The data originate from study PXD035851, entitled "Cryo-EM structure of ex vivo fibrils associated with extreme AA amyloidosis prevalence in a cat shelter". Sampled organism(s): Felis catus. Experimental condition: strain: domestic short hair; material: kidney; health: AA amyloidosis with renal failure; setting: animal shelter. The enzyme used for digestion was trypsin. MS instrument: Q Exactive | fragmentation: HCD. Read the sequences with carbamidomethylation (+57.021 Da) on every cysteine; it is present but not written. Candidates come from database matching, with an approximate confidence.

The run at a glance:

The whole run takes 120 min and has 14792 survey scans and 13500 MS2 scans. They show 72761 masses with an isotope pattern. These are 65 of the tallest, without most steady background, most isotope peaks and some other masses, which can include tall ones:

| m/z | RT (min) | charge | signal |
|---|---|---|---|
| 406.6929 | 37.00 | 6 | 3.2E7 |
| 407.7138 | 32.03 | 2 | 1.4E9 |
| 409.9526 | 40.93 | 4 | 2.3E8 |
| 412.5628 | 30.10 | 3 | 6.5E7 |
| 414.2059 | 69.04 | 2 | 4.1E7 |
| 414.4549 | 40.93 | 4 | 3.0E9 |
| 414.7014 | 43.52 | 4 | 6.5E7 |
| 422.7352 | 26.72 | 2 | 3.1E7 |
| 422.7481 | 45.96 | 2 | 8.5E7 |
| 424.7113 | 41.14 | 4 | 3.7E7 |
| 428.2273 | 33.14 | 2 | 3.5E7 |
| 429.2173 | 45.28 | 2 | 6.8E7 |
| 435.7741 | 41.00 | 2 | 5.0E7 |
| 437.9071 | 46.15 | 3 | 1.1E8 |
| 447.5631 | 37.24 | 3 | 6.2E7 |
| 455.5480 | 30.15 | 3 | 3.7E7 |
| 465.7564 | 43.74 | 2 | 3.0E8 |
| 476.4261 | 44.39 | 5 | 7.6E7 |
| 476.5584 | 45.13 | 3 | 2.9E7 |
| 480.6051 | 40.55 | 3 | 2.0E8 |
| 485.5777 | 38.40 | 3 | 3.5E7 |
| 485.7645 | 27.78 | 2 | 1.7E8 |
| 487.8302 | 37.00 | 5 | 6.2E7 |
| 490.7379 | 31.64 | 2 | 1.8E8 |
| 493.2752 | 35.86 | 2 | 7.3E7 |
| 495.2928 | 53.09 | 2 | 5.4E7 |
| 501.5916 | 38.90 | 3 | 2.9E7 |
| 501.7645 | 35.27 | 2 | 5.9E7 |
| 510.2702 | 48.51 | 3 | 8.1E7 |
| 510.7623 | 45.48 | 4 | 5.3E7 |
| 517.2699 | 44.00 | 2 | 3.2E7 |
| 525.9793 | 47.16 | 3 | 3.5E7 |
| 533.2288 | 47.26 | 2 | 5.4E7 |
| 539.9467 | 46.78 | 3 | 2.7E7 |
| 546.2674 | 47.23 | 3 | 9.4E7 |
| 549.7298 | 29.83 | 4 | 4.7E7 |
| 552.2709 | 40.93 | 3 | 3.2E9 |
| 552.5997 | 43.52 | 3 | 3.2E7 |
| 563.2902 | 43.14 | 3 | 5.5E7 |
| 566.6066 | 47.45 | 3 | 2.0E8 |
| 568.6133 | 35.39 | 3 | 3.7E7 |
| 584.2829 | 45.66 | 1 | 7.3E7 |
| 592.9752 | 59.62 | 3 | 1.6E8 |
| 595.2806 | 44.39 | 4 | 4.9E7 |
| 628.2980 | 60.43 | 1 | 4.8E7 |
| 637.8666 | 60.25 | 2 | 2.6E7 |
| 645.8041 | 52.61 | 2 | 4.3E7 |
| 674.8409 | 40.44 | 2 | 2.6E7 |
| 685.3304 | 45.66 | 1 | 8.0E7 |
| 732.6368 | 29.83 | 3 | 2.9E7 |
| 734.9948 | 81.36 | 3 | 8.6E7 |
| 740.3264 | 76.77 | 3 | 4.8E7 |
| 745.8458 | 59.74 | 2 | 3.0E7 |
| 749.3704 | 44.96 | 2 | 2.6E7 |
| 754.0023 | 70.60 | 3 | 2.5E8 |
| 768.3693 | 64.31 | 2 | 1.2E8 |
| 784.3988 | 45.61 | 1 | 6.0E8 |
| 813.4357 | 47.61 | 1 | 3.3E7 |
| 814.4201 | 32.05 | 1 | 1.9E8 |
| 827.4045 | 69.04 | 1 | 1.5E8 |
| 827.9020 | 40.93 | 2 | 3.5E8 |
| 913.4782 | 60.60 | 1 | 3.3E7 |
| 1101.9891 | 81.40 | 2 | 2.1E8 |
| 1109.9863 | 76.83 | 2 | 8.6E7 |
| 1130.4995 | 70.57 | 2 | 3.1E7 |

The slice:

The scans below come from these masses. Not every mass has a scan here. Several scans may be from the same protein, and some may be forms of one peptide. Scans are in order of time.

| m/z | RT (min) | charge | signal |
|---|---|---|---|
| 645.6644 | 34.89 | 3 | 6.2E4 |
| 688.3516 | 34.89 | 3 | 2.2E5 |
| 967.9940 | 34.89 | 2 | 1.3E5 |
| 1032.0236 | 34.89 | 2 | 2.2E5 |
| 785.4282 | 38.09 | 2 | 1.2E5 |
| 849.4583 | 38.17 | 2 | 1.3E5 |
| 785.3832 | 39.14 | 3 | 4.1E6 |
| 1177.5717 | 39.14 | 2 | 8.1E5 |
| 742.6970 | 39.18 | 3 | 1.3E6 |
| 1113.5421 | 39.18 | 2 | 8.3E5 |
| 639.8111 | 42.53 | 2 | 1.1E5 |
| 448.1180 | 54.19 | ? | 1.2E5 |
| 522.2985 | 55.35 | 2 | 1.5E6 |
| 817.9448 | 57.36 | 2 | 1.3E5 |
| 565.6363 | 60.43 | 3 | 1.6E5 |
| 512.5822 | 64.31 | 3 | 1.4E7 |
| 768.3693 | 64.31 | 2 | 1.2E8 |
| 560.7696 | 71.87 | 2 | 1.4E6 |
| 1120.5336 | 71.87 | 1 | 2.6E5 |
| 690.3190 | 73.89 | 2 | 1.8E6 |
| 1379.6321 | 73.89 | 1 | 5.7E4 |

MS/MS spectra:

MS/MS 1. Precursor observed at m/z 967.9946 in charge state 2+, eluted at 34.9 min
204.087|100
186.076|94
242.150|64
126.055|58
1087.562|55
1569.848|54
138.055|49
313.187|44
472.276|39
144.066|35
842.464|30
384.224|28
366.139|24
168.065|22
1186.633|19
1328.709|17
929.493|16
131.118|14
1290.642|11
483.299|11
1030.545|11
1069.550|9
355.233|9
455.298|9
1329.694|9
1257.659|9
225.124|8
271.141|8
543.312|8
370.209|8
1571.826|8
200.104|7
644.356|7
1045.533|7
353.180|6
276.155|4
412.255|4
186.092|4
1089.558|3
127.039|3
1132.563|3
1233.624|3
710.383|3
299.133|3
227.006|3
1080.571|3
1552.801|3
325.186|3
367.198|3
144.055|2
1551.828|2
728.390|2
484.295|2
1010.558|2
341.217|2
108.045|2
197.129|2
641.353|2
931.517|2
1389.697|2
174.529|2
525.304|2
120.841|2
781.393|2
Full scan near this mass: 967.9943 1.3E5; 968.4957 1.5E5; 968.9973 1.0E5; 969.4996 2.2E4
Proposed peptides:
1. LQAAVGTSPTTAPVEK + O-linked sugar of composition HexNAc1Hex1 (+365.132 Da) (site open) [good, 90%]
Source protein: Apolipoprotein E (NOP53, A0ABI7Y791)
Ion assignments: y2 at 276.155 | y4 at 472.276 | y5 at 543.312 | y6 at 644.356 | y8 at 842.464 | y9 at 929.493 | y10 at 1030.545 | y11 at 1087.562 | y12 at 1186.633 | y13 at 1257.659 | y14 at 1328.709 | b2 at 242.150 | b3 at 313.187 | b4 at 384.224 | b5 at 483.299 | b7 at 641.353 | b8 at 728.390 | y5-18 at 525.304 | y11-18 at 1069.550 | b2-17 at 225.124 | b4-17 at 367.198 | b8-18 at 710.383 | b12-18 at 1080.571 | a5 at 455.298 | HexNAc fragment at 138.055 | HexNAc fragment at 144.066 | HexNAc-2H2O at 168.065 | HexNAc-H2O at 186.076 | HexNAc at 204.087 | HexHexNAc at 366.139 | Y0 at 1569.848 | internal-PV at 197.129 | internal-QA at 200.104 | internal-QAA at 271.141 | internal-QAAV at 370.209

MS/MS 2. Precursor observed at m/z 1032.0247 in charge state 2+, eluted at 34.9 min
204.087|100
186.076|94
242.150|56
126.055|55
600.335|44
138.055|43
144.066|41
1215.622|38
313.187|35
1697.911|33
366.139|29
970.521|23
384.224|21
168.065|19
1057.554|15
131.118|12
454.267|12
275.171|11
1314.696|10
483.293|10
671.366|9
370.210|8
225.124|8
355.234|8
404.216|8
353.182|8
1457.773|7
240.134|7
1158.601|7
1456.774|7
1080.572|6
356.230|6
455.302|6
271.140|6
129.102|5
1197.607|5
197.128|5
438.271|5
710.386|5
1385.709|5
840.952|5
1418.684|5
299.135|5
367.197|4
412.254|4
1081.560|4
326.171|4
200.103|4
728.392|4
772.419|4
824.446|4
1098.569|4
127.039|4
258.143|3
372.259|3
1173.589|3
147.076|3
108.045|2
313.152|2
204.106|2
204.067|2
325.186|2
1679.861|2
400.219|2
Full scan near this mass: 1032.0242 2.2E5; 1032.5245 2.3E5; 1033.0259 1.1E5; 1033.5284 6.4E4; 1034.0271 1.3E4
Proposed peptides:
1. LQAAVGTSPTTAPVEKQ with O-linked sugar of composition HexNAc1Hex1 (+365.132 Da) (unlocalised) [good, 90%]
Source protein: Apolipoprotein E (NOP53, A0ABI7Y791)
Ion assignments: y1 at 147.076 | y2 at 275.171 | y3 at 404.216 | y5 at 600.335 | y6 at 671.366 | y7 at 772.419 | y9 at 970.521 | y10 at 1057.554 | y11 at 1158.601 | y12 at 1215.622 | y13 at 1314.696 | y15 at 1456.774 | b2 at 242.150 | b3 at 313.187 | b4 at 384.224 | b5 at 483.293 | b8 at 728.392 | b12 at 1098.569 | y2-17 at 258.143 | y12-18 at 1197.607 | b2-17 at 225.124 | b4-17 at 367.197 | b8-18 at 710.386 | b12-18 at 1080.572 | b12-17 at 1081.560 | a4 at 356.230 | HexNAc fragment at 138.055 | HexNAc fragment at 144.066 | HexNAc-2H2O at 168.065 | HexNAc-H2O at 186.076 | HexNAc at 204.087 | HexHexNAc at 366.139 | Y0 at 1697.911 | internal-PV at 197.128 | internal-QA at 200.103 | internal-QAA at 271.140 | internal-PVE at 326.171 | internal-QAAV at 370.210 | internal-PVEK at 454.267 | y15 isotope at 1457.773

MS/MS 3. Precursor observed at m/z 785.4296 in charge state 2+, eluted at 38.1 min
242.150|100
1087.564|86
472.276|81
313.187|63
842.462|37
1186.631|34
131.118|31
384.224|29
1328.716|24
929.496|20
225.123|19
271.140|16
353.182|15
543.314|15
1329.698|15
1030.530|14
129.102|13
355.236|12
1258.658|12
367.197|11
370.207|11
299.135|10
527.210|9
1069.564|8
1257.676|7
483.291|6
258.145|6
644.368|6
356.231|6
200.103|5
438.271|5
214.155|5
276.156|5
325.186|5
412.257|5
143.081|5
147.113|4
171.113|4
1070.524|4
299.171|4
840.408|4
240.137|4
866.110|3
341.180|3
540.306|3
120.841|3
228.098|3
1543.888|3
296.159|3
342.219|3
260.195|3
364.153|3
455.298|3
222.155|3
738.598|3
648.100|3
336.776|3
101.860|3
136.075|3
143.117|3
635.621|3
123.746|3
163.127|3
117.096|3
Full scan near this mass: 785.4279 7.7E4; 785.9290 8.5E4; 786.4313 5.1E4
Proposed peptides:
1. LQAAVGTSPTTAPVEK [firm, 99%]
Source protein: Apolipoprotein E (NOP53, A0ABI7Y791)
Ion assignments: y1 at 147.113 | y2 at 276.156 | y4 at 472.276 | y5 at 543.314 | y6 at 644.368 | y8 at 842.462 | y9 at 929.496 | y10 at 1030.530 | y11 at 1087.564 | y12 at 1186.631 | y13 at 1257.676 | y14 at 1328.716 | b2 at 242.150 | b3 at 313.187 | b4 at 384.224 | b5 at 483.291 | y1-18 at 129.102 | y2-18 at 258.145 | y11-18 at 1069.564 | b2-17 at 225.123 | b3-17 at 296.159 | b4-17 at 367.197 | a2 at 214.155 | a4 at 356.231 | a5 at 455.298 | internal-AA at 143.081 | internal-AV-28 at 143.117 | internal-AV at 171.113 | internal-QA at 200.103 | internal-QAA at 271.140 | internal-AAVG at 299.171 | internal-QAAV at 370.207

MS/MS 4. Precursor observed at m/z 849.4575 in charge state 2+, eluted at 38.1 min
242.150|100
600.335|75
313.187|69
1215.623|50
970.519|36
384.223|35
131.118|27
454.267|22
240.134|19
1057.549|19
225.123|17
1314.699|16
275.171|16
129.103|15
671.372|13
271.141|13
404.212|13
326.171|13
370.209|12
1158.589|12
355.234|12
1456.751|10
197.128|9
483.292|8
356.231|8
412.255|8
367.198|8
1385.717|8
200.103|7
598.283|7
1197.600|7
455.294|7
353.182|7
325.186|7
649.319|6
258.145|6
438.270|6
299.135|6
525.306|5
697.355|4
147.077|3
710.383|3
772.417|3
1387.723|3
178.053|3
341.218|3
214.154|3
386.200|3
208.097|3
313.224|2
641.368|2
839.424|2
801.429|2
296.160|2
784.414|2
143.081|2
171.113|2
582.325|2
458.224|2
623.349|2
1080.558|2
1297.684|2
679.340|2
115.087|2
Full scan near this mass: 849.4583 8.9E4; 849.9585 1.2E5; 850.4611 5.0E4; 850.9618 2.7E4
Compared with scan 3, this peptide measures about 128.06 Da heavier. The peaks in common include scan 3's b2, b3, b4 and b5. Moved by the same mass: that scan's y1 to 275.171 (y2 here), y2 to 404.212 (y3 here), y4 to 600.335 (y5 here), y5 to 671.372 (y6 here), y6 to 772.417 (y7 here).
Proposed peptides:
1. LQAAVGTSPTTAPVEKQ [firm, 99%]
Source protein: Apolipoprotein E (NOP53, A0ABI7Y791)
Ion assignments: y1 at 147.077 | y2 at 275.171 | y3 at 404.212 | y5 at 600.335 | y6 at 671.372 | y7 at 772.417 | y9 at 970.519 | y10 at 1057.549 | y11 at 1158.589 | y12 at 1215.623 | y13 at 1314.699 | y14 at 1385.717 | y15 at 1456.751 | b2 at 242.150 | b3 at 313.187 | b4 at 384.223 | b5 at 483.292 | b7 at 641.368 | y2-17 at 258.145 | y3-18 at 386.200 | y5-18 at 582.325 | y12-18 at 1197.600 | b2-17 at 225.123 | b3-17 at 296.160 | b4-17 at 367.198 | b7-18 at 623.349 | b8-18 at 710.383 | b12-18 at 1080.558 | a2 at 214.154 | a4 at 356.231 | a5 at 455.294 | internal-AA-28 at 115.087 | internal-AA at 143.081 | internal-AV at 171.113 | internal-PV at 197.128 | internal-QA at 200.103 | internal-QAA at 271.141 | internal-PVE at 326.171 | internal-QAAV at 370.209 | internal-PVEK at 454.267

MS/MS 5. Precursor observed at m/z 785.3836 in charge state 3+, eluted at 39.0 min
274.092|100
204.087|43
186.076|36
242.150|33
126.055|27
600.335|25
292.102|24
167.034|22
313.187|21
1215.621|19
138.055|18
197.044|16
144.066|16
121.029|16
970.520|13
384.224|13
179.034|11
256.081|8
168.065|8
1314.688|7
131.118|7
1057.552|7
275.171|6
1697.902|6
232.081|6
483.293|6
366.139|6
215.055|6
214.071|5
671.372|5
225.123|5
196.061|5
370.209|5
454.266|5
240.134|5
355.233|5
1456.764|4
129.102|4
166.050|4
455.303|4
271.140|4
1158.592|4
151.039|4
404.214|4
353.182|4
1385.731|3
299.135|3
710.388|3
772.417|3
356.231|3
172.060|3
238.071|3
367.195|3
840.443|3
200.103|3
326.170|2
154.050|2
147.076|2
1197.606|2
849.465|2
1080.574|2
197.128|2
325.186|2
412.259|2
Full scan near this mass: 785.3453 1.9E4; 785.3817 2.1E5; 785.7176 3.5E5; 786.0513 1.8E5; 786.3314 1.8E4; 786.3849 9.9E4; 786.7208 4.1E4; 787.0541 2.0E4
Proposed peptides:
1. LQAAVGTSPTTAPVEKQ with O-linked sugar of composition HexNAc1Hex1NeuAc1 (+656.228 Da); the site is not settled [good, 90%]
Source protein: Apolipoprotein E (NOP53, A0ABI7Y791)
Ion assignments: y1 at 147.076 | y2 at 275.171 | y3 at 404.214 | y5 at 600.335 | y6 at 671.372 | y7 at 772.417 | y9 at 970.520 | y10 at 1057.552 | y11 at 1158.592 | y12 at 1215.621 | y13 at 1314.688 | y14 at 1385.731 | y15 at 1456.764 | b2 at 242.150 | b3 at 313.187 | b4 at 384.224 | b5 at 483.293 | y12-18 at 1197.606 | b2-17 at 225.123 | b4-17 at 367.195 | b8-18 at 710.388 | b12-18 at 1080.574 | a4 at 356.231 | HexNAc fragment at 138.055 | HexNAc fragment at 144.066 | HexNAc-2H2O at 168.065 | HexNAc-H2O at 186.076 | HexNAc at 204.087 | NeuAc-H2O at 274.092 | NeuAc at 292.102 | HexHexNAc at 366.139 | Y0 at 1697.902 | internal-PV at 197.128 | internal-QA at 200.103 | internal-QAA at 271.140 | internal-PVE at 326.170 | internal-QAAV at 370.209 | internal-PVEK at 454.266

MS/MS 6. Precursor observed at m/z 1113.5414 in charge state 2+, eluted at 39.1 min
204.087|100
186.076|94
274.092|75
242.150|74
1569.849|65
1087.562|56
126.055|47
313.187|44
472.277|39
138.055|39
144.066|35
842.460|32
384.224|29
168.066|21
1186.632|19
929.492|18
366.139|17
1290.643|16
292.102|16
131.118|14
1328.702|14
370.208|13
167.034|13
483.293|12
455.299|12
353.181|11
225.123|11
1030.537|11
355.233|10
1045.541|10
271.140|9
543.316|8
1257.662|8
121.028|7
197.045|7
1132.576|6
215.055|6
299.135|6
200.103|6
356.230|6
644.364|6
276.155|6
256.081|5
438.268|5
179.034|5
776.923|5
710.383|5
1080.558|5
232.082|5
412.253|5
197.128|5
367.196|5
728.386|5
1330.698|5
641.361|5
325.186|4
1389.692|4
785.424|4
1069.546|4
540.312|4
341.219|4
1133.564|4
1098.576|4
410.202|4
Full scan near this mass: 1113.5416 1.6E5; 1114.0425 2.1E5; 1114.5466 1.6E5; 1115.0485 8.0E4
Proposed peptides:
1. LQAAVGTSPTTAPVEK, carrying O-linked sugar of composition HexNAc1Hex1NeuAc1 (+656.228 Da) at an undetermined site [good, 90%]
Source protein: Apolipoprotein E (NOP53, A0ABI7Y791)
Ion assignments: y2 at 276.155 | y4 at 472.277 | y5 at 543.316 | y6 at 644.364 | y8 at 842.460 | y9 at 929.492 | y10 at 1030.537 | y11 at 1087.562 | y12 at 1186.632 | y13 at 1257.662 | y14 at 1328.702 | b2 at 242.150 | b3 at 313.187 | b4 at 384.224 | b5 at 483.293 | b6 at 540.312 | b7 at 641.361 | b8 at 728.386 | b12 at 1098.576 | y11-18 at 1069.546 | b2-17 at 225.123 | b4-17 at 367.196 | b8-18 at 710.383 | b12-18 at 1080.558 | a4 at 356.230 | a5 at 455.299 | HexNAc fragment at 138.055 | HexNAc fragment at 144.066 | HexNAc-2H2O at 168.066 | HexNAc-H2O at 186.076 | HexNAc at 204.087 | NeuAc-H2O at 274.092 | NeuAc at 292.102 | HexHexNAc at 366.139 | Y0^2+ at 785.424 | Y0 at 1569.849 | internal-PV at 197.128 | internal-QA at 200.103 | internal-QAA at 271.140 | internal-QAAV at 370.208

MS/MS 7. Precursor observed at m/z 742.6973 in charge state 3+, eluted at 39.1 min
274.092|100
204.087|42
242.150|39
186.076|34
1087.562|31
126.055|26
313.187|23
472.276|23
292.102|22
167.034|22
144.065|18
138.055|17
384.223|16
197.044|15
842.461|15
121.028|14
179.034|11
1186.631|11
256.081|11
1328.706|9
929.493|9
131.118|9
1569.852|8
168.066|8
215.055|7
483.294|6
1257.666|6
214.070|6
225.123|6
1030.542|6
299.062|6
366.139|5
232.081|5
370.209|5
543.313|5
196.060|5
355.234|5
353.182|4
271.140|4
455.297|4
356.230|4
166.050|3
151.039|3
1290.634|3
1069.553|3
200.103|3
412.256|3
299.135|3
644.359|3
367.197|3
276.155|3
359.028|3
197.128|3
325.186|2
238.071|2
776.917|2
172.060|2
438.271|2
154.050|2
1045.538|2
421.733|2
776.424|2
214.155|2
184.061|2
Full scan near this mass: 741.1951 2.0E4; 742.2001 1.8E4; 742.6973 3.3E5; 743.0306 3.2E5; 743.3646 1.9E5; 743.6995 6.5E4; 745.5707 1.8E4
Proposed peptides:
1. LQAAVGTSPTTAPVEK with O-linked sugar of composition HexNAc1Hex1NeuAc1 (+656.228 Da); the site is not settled [good, 90%]
Source protein: Apolipoprotein E (NOP53, A0ABI7Y791)
Ion assignments: y2 at 276.155 | y4 at 472.276 | y5 at 543.313 | y6 at 644.359 | y8 at 842.461 | y8^2+ at 421.733 | y9 at 929.493 | y10 at 1030.542 | y11 at 1087.562 | y12 at 1186.631 | y13 at 1257.666 | y14 at 1328.706 | b2 at 242.150 | b3 at 313.187 | b4 at 384.223 | b5 at 483.294 | y11-18 at 1069.553 | b2-17 at 225.123 | b4-17 at 367.197 | a2 at 214.155 | a4 at 356.230 | a5 at 455.297 | HexNAc fragment at 138.055 | HexNAc fragment at 144.065 | HexNAc-2H2O at 168.066 | HexNAc-H2O at 186.076 | HexNAc at 204.087 | NeuAc-H2O at 274.092 | NeuAc at 292.102 | HexHexNAc at 366.139 | Y0 at 1569.852 | internal-PV at 197.128 | internal-QA at 200.103 | internal-QAA at 271.140 | internal-QAAV at 370.209

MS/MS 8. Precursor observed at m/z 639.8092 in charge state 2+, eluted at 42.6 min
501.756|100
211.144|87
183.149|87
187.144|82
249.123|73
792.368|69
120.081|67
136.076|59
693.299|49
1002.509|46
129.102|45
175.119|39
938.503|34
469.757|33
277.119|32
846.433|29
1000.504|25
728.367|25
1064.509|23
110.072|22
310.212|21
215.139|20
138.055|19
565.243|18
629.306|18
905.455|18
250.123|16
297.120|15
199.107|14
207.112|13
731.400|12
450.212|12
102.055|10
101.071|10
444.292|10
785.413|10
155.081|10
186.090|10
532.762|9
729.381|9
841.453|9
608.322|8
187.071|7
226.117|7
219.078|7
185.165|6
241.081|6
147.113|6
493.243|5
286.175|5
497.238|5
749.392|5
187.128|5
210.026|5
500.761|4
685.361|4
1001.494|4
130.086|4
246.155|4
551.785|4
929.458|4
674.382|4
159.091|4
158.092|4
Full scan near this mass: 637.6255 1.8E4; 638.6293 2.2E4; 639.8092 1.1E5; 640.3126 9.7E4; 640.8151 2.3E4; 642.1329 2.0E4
Proposed peptides:
1. FEPLVQDM(ox)QR [firm, 99%]
Source protein: Apolipoprotein E (NOP53, A0ABI7Y791)
Ion assignments: y1 at 175.119 | y3 at 450.212 | y4 at 565.243 | y5 at 693.299 | y6 at 792.368 | y7 at 905.455 | y8 at 1002.509 | y8^2+ at 501.756 | b2 at 277.119 | y1-17 at 158.092 | y5-64 at 629.306 | y6-64 at 728.367 | y7-64 at 841.453 | y8-64 at 938.503 | y8-64^2+ at 469.757 | y8-17^2+ at 493.243 | a2 at 249.123 | internal-PLV at 310.212 | Q immonium at 101.071 | E immonium at 102.055 | F immonium at 120.081

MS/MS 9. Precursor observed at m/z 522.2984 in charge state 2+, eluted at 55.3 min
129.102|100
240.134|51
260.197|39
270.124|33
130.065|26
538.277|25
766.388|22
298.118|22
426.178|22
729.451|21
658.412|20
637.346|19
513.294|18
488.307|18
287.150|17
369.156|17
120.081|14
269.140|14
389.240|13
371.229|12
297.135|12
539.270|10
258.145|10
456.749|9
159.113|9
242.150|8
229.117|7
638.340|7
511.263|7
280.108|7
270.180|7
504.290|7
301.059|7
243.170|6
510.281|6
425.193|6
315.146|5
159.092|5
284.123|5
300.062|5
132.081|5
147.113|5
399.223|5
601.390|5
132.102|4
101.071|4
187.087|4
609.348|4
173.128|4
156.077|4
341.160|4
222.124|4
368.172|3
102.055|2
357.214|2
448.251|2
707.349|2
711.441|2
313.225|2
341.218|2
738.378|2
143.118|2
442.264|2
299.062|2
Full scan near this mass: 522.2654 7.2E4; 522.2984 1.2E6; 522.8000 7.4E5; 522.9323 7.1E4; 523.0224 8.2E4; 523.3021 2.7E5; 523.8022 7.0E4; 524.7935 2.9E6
Proposed peptides:
1. QWAGLVEKL [firm, 99%]
Source protein: Apolipoprotein E (NOP53, A0ABI7Y791)
Ion assignments: y1 at 132.102 | y2 at 260.197 | y3 at 389.240 | y4 at 488.307 | y5 at 601.390 | y6 at 658.412 | y7 at 729.451 | b2 at 315.146 | b8^2+ at 456.749 | y2-17 at 243.170 | y3-18 at 371.229 | y7-18 at 711.441 | b2-18 at 297.135 | b2-17 at 298.118 | b3-18 at 368.172 | b3-17 at 369.156 | b4-18 at 425.193 | b4-17 at 426.178 | b5-18 at 538.277 | b6-18 at 637.346 | b7-18 at 766.388 | a1 at 101.071 | a2 at 287.150 | p-18^2+ at 513.294 | internal-VE at 229.117 | internal-EK-18 at 240.134 | internal-AGL at 242.150 | internal-EK at 258.145 | internal-GLV at 270.180 | internal-AGLV at 341.218 | internal-VEK at 357.214 | internal-GLVE at 399.223 | E immonium at 102.055 | W immonium at 159.092

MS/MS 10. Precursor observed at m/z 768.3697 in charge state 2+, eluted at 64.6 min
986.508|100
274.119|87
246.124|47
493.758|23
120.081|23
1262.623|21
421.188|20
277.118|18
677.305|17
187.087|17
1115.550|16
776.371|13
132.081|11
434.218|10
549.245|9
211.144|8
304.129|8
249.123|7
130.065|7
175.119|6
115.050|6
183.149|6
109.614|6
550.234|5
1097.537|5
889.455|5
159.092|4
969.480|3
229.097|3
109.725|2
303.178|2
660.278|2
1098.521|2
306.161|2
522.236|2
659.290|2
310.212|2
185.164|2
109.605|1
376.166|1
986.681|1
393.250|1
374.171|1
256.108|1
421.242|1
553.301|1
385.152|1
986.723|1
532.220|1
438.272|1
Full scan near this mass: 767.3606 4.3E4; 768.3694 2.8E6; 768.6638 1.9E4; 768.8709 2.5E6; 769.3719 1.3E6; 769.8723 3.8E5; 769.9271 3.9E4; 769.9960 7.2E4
Proposed peptides:
1. SWFEPLVQDMQR [firm, 99%]
Source protein: Apolipoprotein E (NOP53, A0ABI7Y791)
Ion assignments: y1 at 175.119 | y2 at 303.178 | y3 at 434.218 | y4 at 549.245 | y5 at 677.305 | y6 at 776.371 | y7 at 889.455 | y8 at 986.508 | y8^2+ at 493.758 | y9 at 1115.550 | y10 at 1262.623 | b2 at 274.119 | b3 at 421.188 | b4 at 550.234 | y5-18 at 659.290 | y5-17 at 660.278 | y9-18 at 1097.537 | y9-17 at 1098.521 | b2-18 at 256.108 | b4-18 at 532.220 | b8-18 at 969.480 | a2 at 246.124 | a4 at 522.236 | internal-PL-28 at 183.149 | internal-PL at 211.144 | internal-FE-28 at 249.123 | internal-FE at 277.118 | internal-PLV at 310.212 | internal-FEP at 374.171 | internal-PLVQ at 438.272 | internal-PLVQD at 553.301 | F immonium at 120.081 | W immonium at 159.092

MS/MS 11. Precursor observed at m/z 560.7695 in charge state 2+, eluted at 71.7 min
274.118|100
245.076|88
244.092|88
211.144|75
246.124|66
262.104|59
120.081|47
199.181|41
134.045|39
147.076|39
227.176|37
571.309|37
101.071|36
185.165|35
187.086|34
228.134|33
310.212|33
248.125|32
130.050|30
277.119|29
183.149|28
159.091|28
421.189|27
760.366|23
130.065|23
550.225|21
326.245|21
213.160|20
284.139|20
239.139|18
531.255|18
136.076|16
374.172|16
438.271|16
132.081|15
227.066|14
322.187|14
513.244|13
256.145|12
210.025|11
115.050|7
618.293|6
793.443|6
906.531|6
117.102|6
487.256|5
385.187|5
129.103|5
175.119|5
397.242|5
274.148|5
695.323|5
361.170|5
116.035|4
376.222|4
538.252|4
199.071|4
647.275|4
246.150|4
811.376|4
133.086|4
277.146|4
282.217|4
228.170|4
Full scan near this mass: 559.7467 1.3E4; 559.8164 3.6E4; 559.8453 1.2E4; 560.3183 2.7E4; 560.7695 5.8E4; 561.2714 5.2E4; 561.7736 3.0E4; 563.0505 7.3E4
Against scan 10, the neutral mass is about 415.20 Da lighter. Recurring here: that scan's b2, b3 and b4. Shifted by that mass: scan 10's y4 to 134.045 (y1 here), y5 to 262.104 (y2 here), y6 to 361.170 (y3 here), y8 to 571.309 (y5 here).
Proposed peptides:
1. SWFEPLVQD [firm, 99%]
Source protein: Apolipoprotein E (NOP53, A0ABI7Y791)
Ion assignments: y1 at 134.045 | y2 at 262.104 | y3 at 361.170 | y5 at 571.309 | b2 at 274.118 | b3 at 421.189 | b4 at 550.225 | b5 at 647.275 | b6 at 760.366 | y1-18 at 116.035 | y2-18 at 244.092 | y2-17 at 245.076 | a2 at 246.124 | internal-PL-28 at 183.149 | internal-LV-28 at 185.165 | internal-PL at 211.144 | internal-LV at 213.160 | internal-VQ at 228.134 | internal-FE at 277.119 | internal-PLV at 310.212 | internal-FEP at 374.172 | internal-PLVQ at 438.271 | internal-FEPL at 487.256 | Q immonium at 101.071 | F immonium at 120.081 | W immonium at 159.091

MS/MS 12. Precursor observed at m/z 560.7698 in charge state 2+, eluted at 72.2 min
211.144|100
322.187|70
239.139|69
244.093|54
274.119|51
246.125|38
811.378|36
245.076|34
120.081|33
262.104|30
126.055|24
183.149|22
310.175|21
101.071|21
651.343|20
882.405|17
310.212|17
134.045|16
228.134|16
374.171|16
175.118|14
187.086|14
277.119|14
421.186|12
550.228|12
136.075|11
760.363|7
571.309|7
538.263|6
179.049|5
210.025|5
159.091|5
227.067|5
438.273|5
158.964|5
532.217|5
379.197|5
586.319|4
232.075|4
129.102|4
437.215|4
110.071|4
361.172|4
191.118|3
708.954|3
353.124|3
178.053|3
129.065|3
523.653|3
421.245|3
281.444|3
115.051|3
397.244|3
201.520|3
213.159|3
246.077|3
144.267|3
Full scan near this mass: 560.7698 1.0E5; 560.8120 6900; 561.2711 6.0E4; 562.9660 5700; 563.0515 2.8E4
Same precursor as scan 11. The peaks in common include that scan's b2, b3, b4, b6, y1, y2, y3 and y5.
Proposed peptides:
1. SWFEPLVQD [firm, 99%]
Source protein: Apolipoprotein E (NOP53, A0ABI7Y791)
Ion assignments: y1 at 134.045 | y2 at 262.104 | y3 at 361.172 | y5 at 571.309 | b2 at 274.119 | b3 at 421.186 | b4 at 550.228 | b6 at 760.363 | y2-18 at 244.093 | y2-17 at 245.076 | b4-18 at 532.217 | a2 at 246.125 | internal-PLV at 310.212 | internal-FEP at 374.171 | internal-PLVQ at 438.273 | Q immonium at 101.071 | F immonium at 120.081 | W immonium at 159.091

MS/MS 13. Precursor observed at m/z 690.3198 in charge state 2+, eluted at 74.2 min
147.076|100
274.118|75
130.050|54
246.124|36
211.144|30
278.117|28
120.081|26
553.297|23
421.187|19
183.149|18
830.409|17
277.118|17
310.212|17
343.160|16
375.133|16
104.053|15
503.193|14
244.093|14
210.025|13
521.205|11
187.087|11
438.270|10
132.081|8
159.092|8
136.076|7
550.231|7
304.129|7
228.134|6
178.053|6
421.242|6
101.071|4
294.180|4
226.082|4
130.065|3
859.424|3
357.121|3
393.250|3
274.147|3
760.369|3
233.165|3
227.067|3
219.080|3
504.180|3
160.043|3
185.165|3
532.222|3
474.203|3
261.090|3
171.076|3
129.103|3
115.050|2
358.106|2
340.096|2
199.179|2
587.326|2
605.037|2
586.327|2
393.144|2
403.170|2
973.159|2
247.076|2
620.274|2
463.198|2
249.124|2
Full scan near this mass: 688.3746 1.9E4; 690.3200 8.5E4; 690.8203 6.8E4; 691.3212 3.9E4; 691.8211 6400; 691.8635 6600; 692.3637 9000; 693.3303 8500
Against scan 10, this peptide measures about 156.10 Da lighter. Recurring here: scan 10's b2, b3 and b4. Moved by the same mass: that scan's y2 to 147.076 (y1 here), y3 to 278.117 (y2 here), y4 to 393.144 (y3 here), y5 to 521.205 (y4 here), y6 to 620.274 (y5 here).
Proposed peptides:
1. SWFEPLVQDMQ [firm, 99%]
Source protein: Apolipoprotein E (NOP53, A0ABI7Y791)
Ion assignments: y1 at 147.076 | y2 at 278.117 | y3 at 393.144 | y4 at 521.205 | y5 at 620.274 | y7 at 830.409 | b2 at 274.118 | b3 at 421.187 | b4 at 550.231 | b6 at 760.369 | y1-17 at 130.050 | y2-17 at 261.090 | y3-18 at 375.133 | y4-18 at 503.193 | y4-17 at 504.180 | b4-18 at 532.222 | a2 at 246.124 | internal-PL-28 at 183.149 | internal-PL at 211.144 | internal-DM-28 at 219.080 | internal-VQ at 228.134 | internal-QD at 244.093 | internal-DM at 247.076 | internal-FE-28 at 249.124 | internal-FE at 277.118 | internal-PLV at 310.212 | internal-VQD at 343.160 | internal-PLVQ at 438.270 | internal-WFE at 463.198 | internal-VQDM at 474.203 | internal-PLVQD at 553.297 | Q immonium at 101.071 | M immonium at 104.053 | F immonium at 120.081 | W immonium at 159.092

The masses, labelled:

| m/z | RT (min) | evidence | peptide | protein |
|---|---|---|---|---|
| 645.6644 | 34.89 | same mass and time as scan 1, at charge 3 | LQAAVGTSPTTAPVEK plus O-linked sugar of composition HexNAc1Hex1 (+365.132 Da), site not determined | NOP53 |
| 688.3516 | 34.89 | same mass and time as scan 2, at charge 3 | LQAAVGTSPTTAPVEKQ and O-linked sugar of composition HexNAc1Hex1 (+365.132 Da), position not fixed by the fragments | NOP53 |
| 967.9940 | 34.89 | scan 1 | LQAAVGTSPTTAPVEK with O-linked sugar of composition HexNAc1Hex1 (+365.132 Da); the site is not settled | NOP53 |
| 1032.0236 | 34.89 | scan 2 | LQAAVGTSPTTAPVEKQ, carrying O-linked sugar of composition HexNAc1Hex1 (+365.132 Da) at an undetermined site | NOP53 |
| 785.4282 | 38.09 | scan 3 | LQAAVGTSPTTAPVEK | NOP53 |
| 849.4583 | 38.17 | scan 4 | LQAAVGTSPTTAPVEKQ | NOP53 |
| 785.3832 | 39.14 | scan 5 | LQAAVGTSPTTAPVEKQ and O-linked sugar of composition HexNAc1Hex1NeuAc1 (+656.228 Da), position not fixed by the fragments | NOP53 |
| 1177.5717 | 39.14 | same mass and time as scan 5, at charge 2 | LQAAVGTSPTTAPVEKQ and O-linked sugar of composition HexNAc1Hex1NeuAc1 (+656.228 Da), position not fixed by the fragments | NOP53 |
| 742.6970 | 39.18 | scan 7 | LQAAVGTSPTTAPVEK with O-linked sugar of composition HexNAc1Hex1NeuAc1 (+656.228 Da) (unlocalised) | NOP53 |
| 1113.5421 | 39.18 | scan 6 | LQAAVGTSPTTAPVEK + O-linked sugar of composition HexNAc1Hex1NeuAc1 (+656.228 Da) (site open) | NOP53 |
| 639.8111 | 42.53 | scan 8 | FEPLVQDM(ox)QR | NOP53 |
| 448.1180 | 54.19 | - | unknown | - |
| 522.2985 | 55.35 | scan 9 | QWAGLVEKL | NOP53 |
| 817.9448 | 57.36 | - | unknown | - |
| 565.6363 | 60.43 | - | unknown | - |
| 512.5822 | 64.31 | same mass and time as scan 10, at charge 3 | SWFEPLVQDMQR | NOP53 |
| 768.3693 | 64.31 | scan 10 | SWFEPLVQDMQR | NOP53 |
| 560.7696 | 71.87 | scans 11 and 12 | SWFEPLVQD | NOP53 |
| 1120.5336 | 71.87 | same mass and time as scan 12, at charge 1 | SWFEPLVQD | NOP53 |
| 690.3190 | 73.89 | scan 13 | SWFEPLVQDMQ | NOP53 |
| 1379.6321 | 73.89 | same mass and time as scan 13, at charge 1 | SWFEPLVQDMQ | NOP53 |

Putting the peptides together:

- Scans 1, 2, 3, 4, 5, 6, 7, 8, 9, 10, 11, 12 and 13: 7 peptides of Apolipoprotein E (NOP53, A0ABI7Y791). These scans cover residues 257-293 of its 293 residues.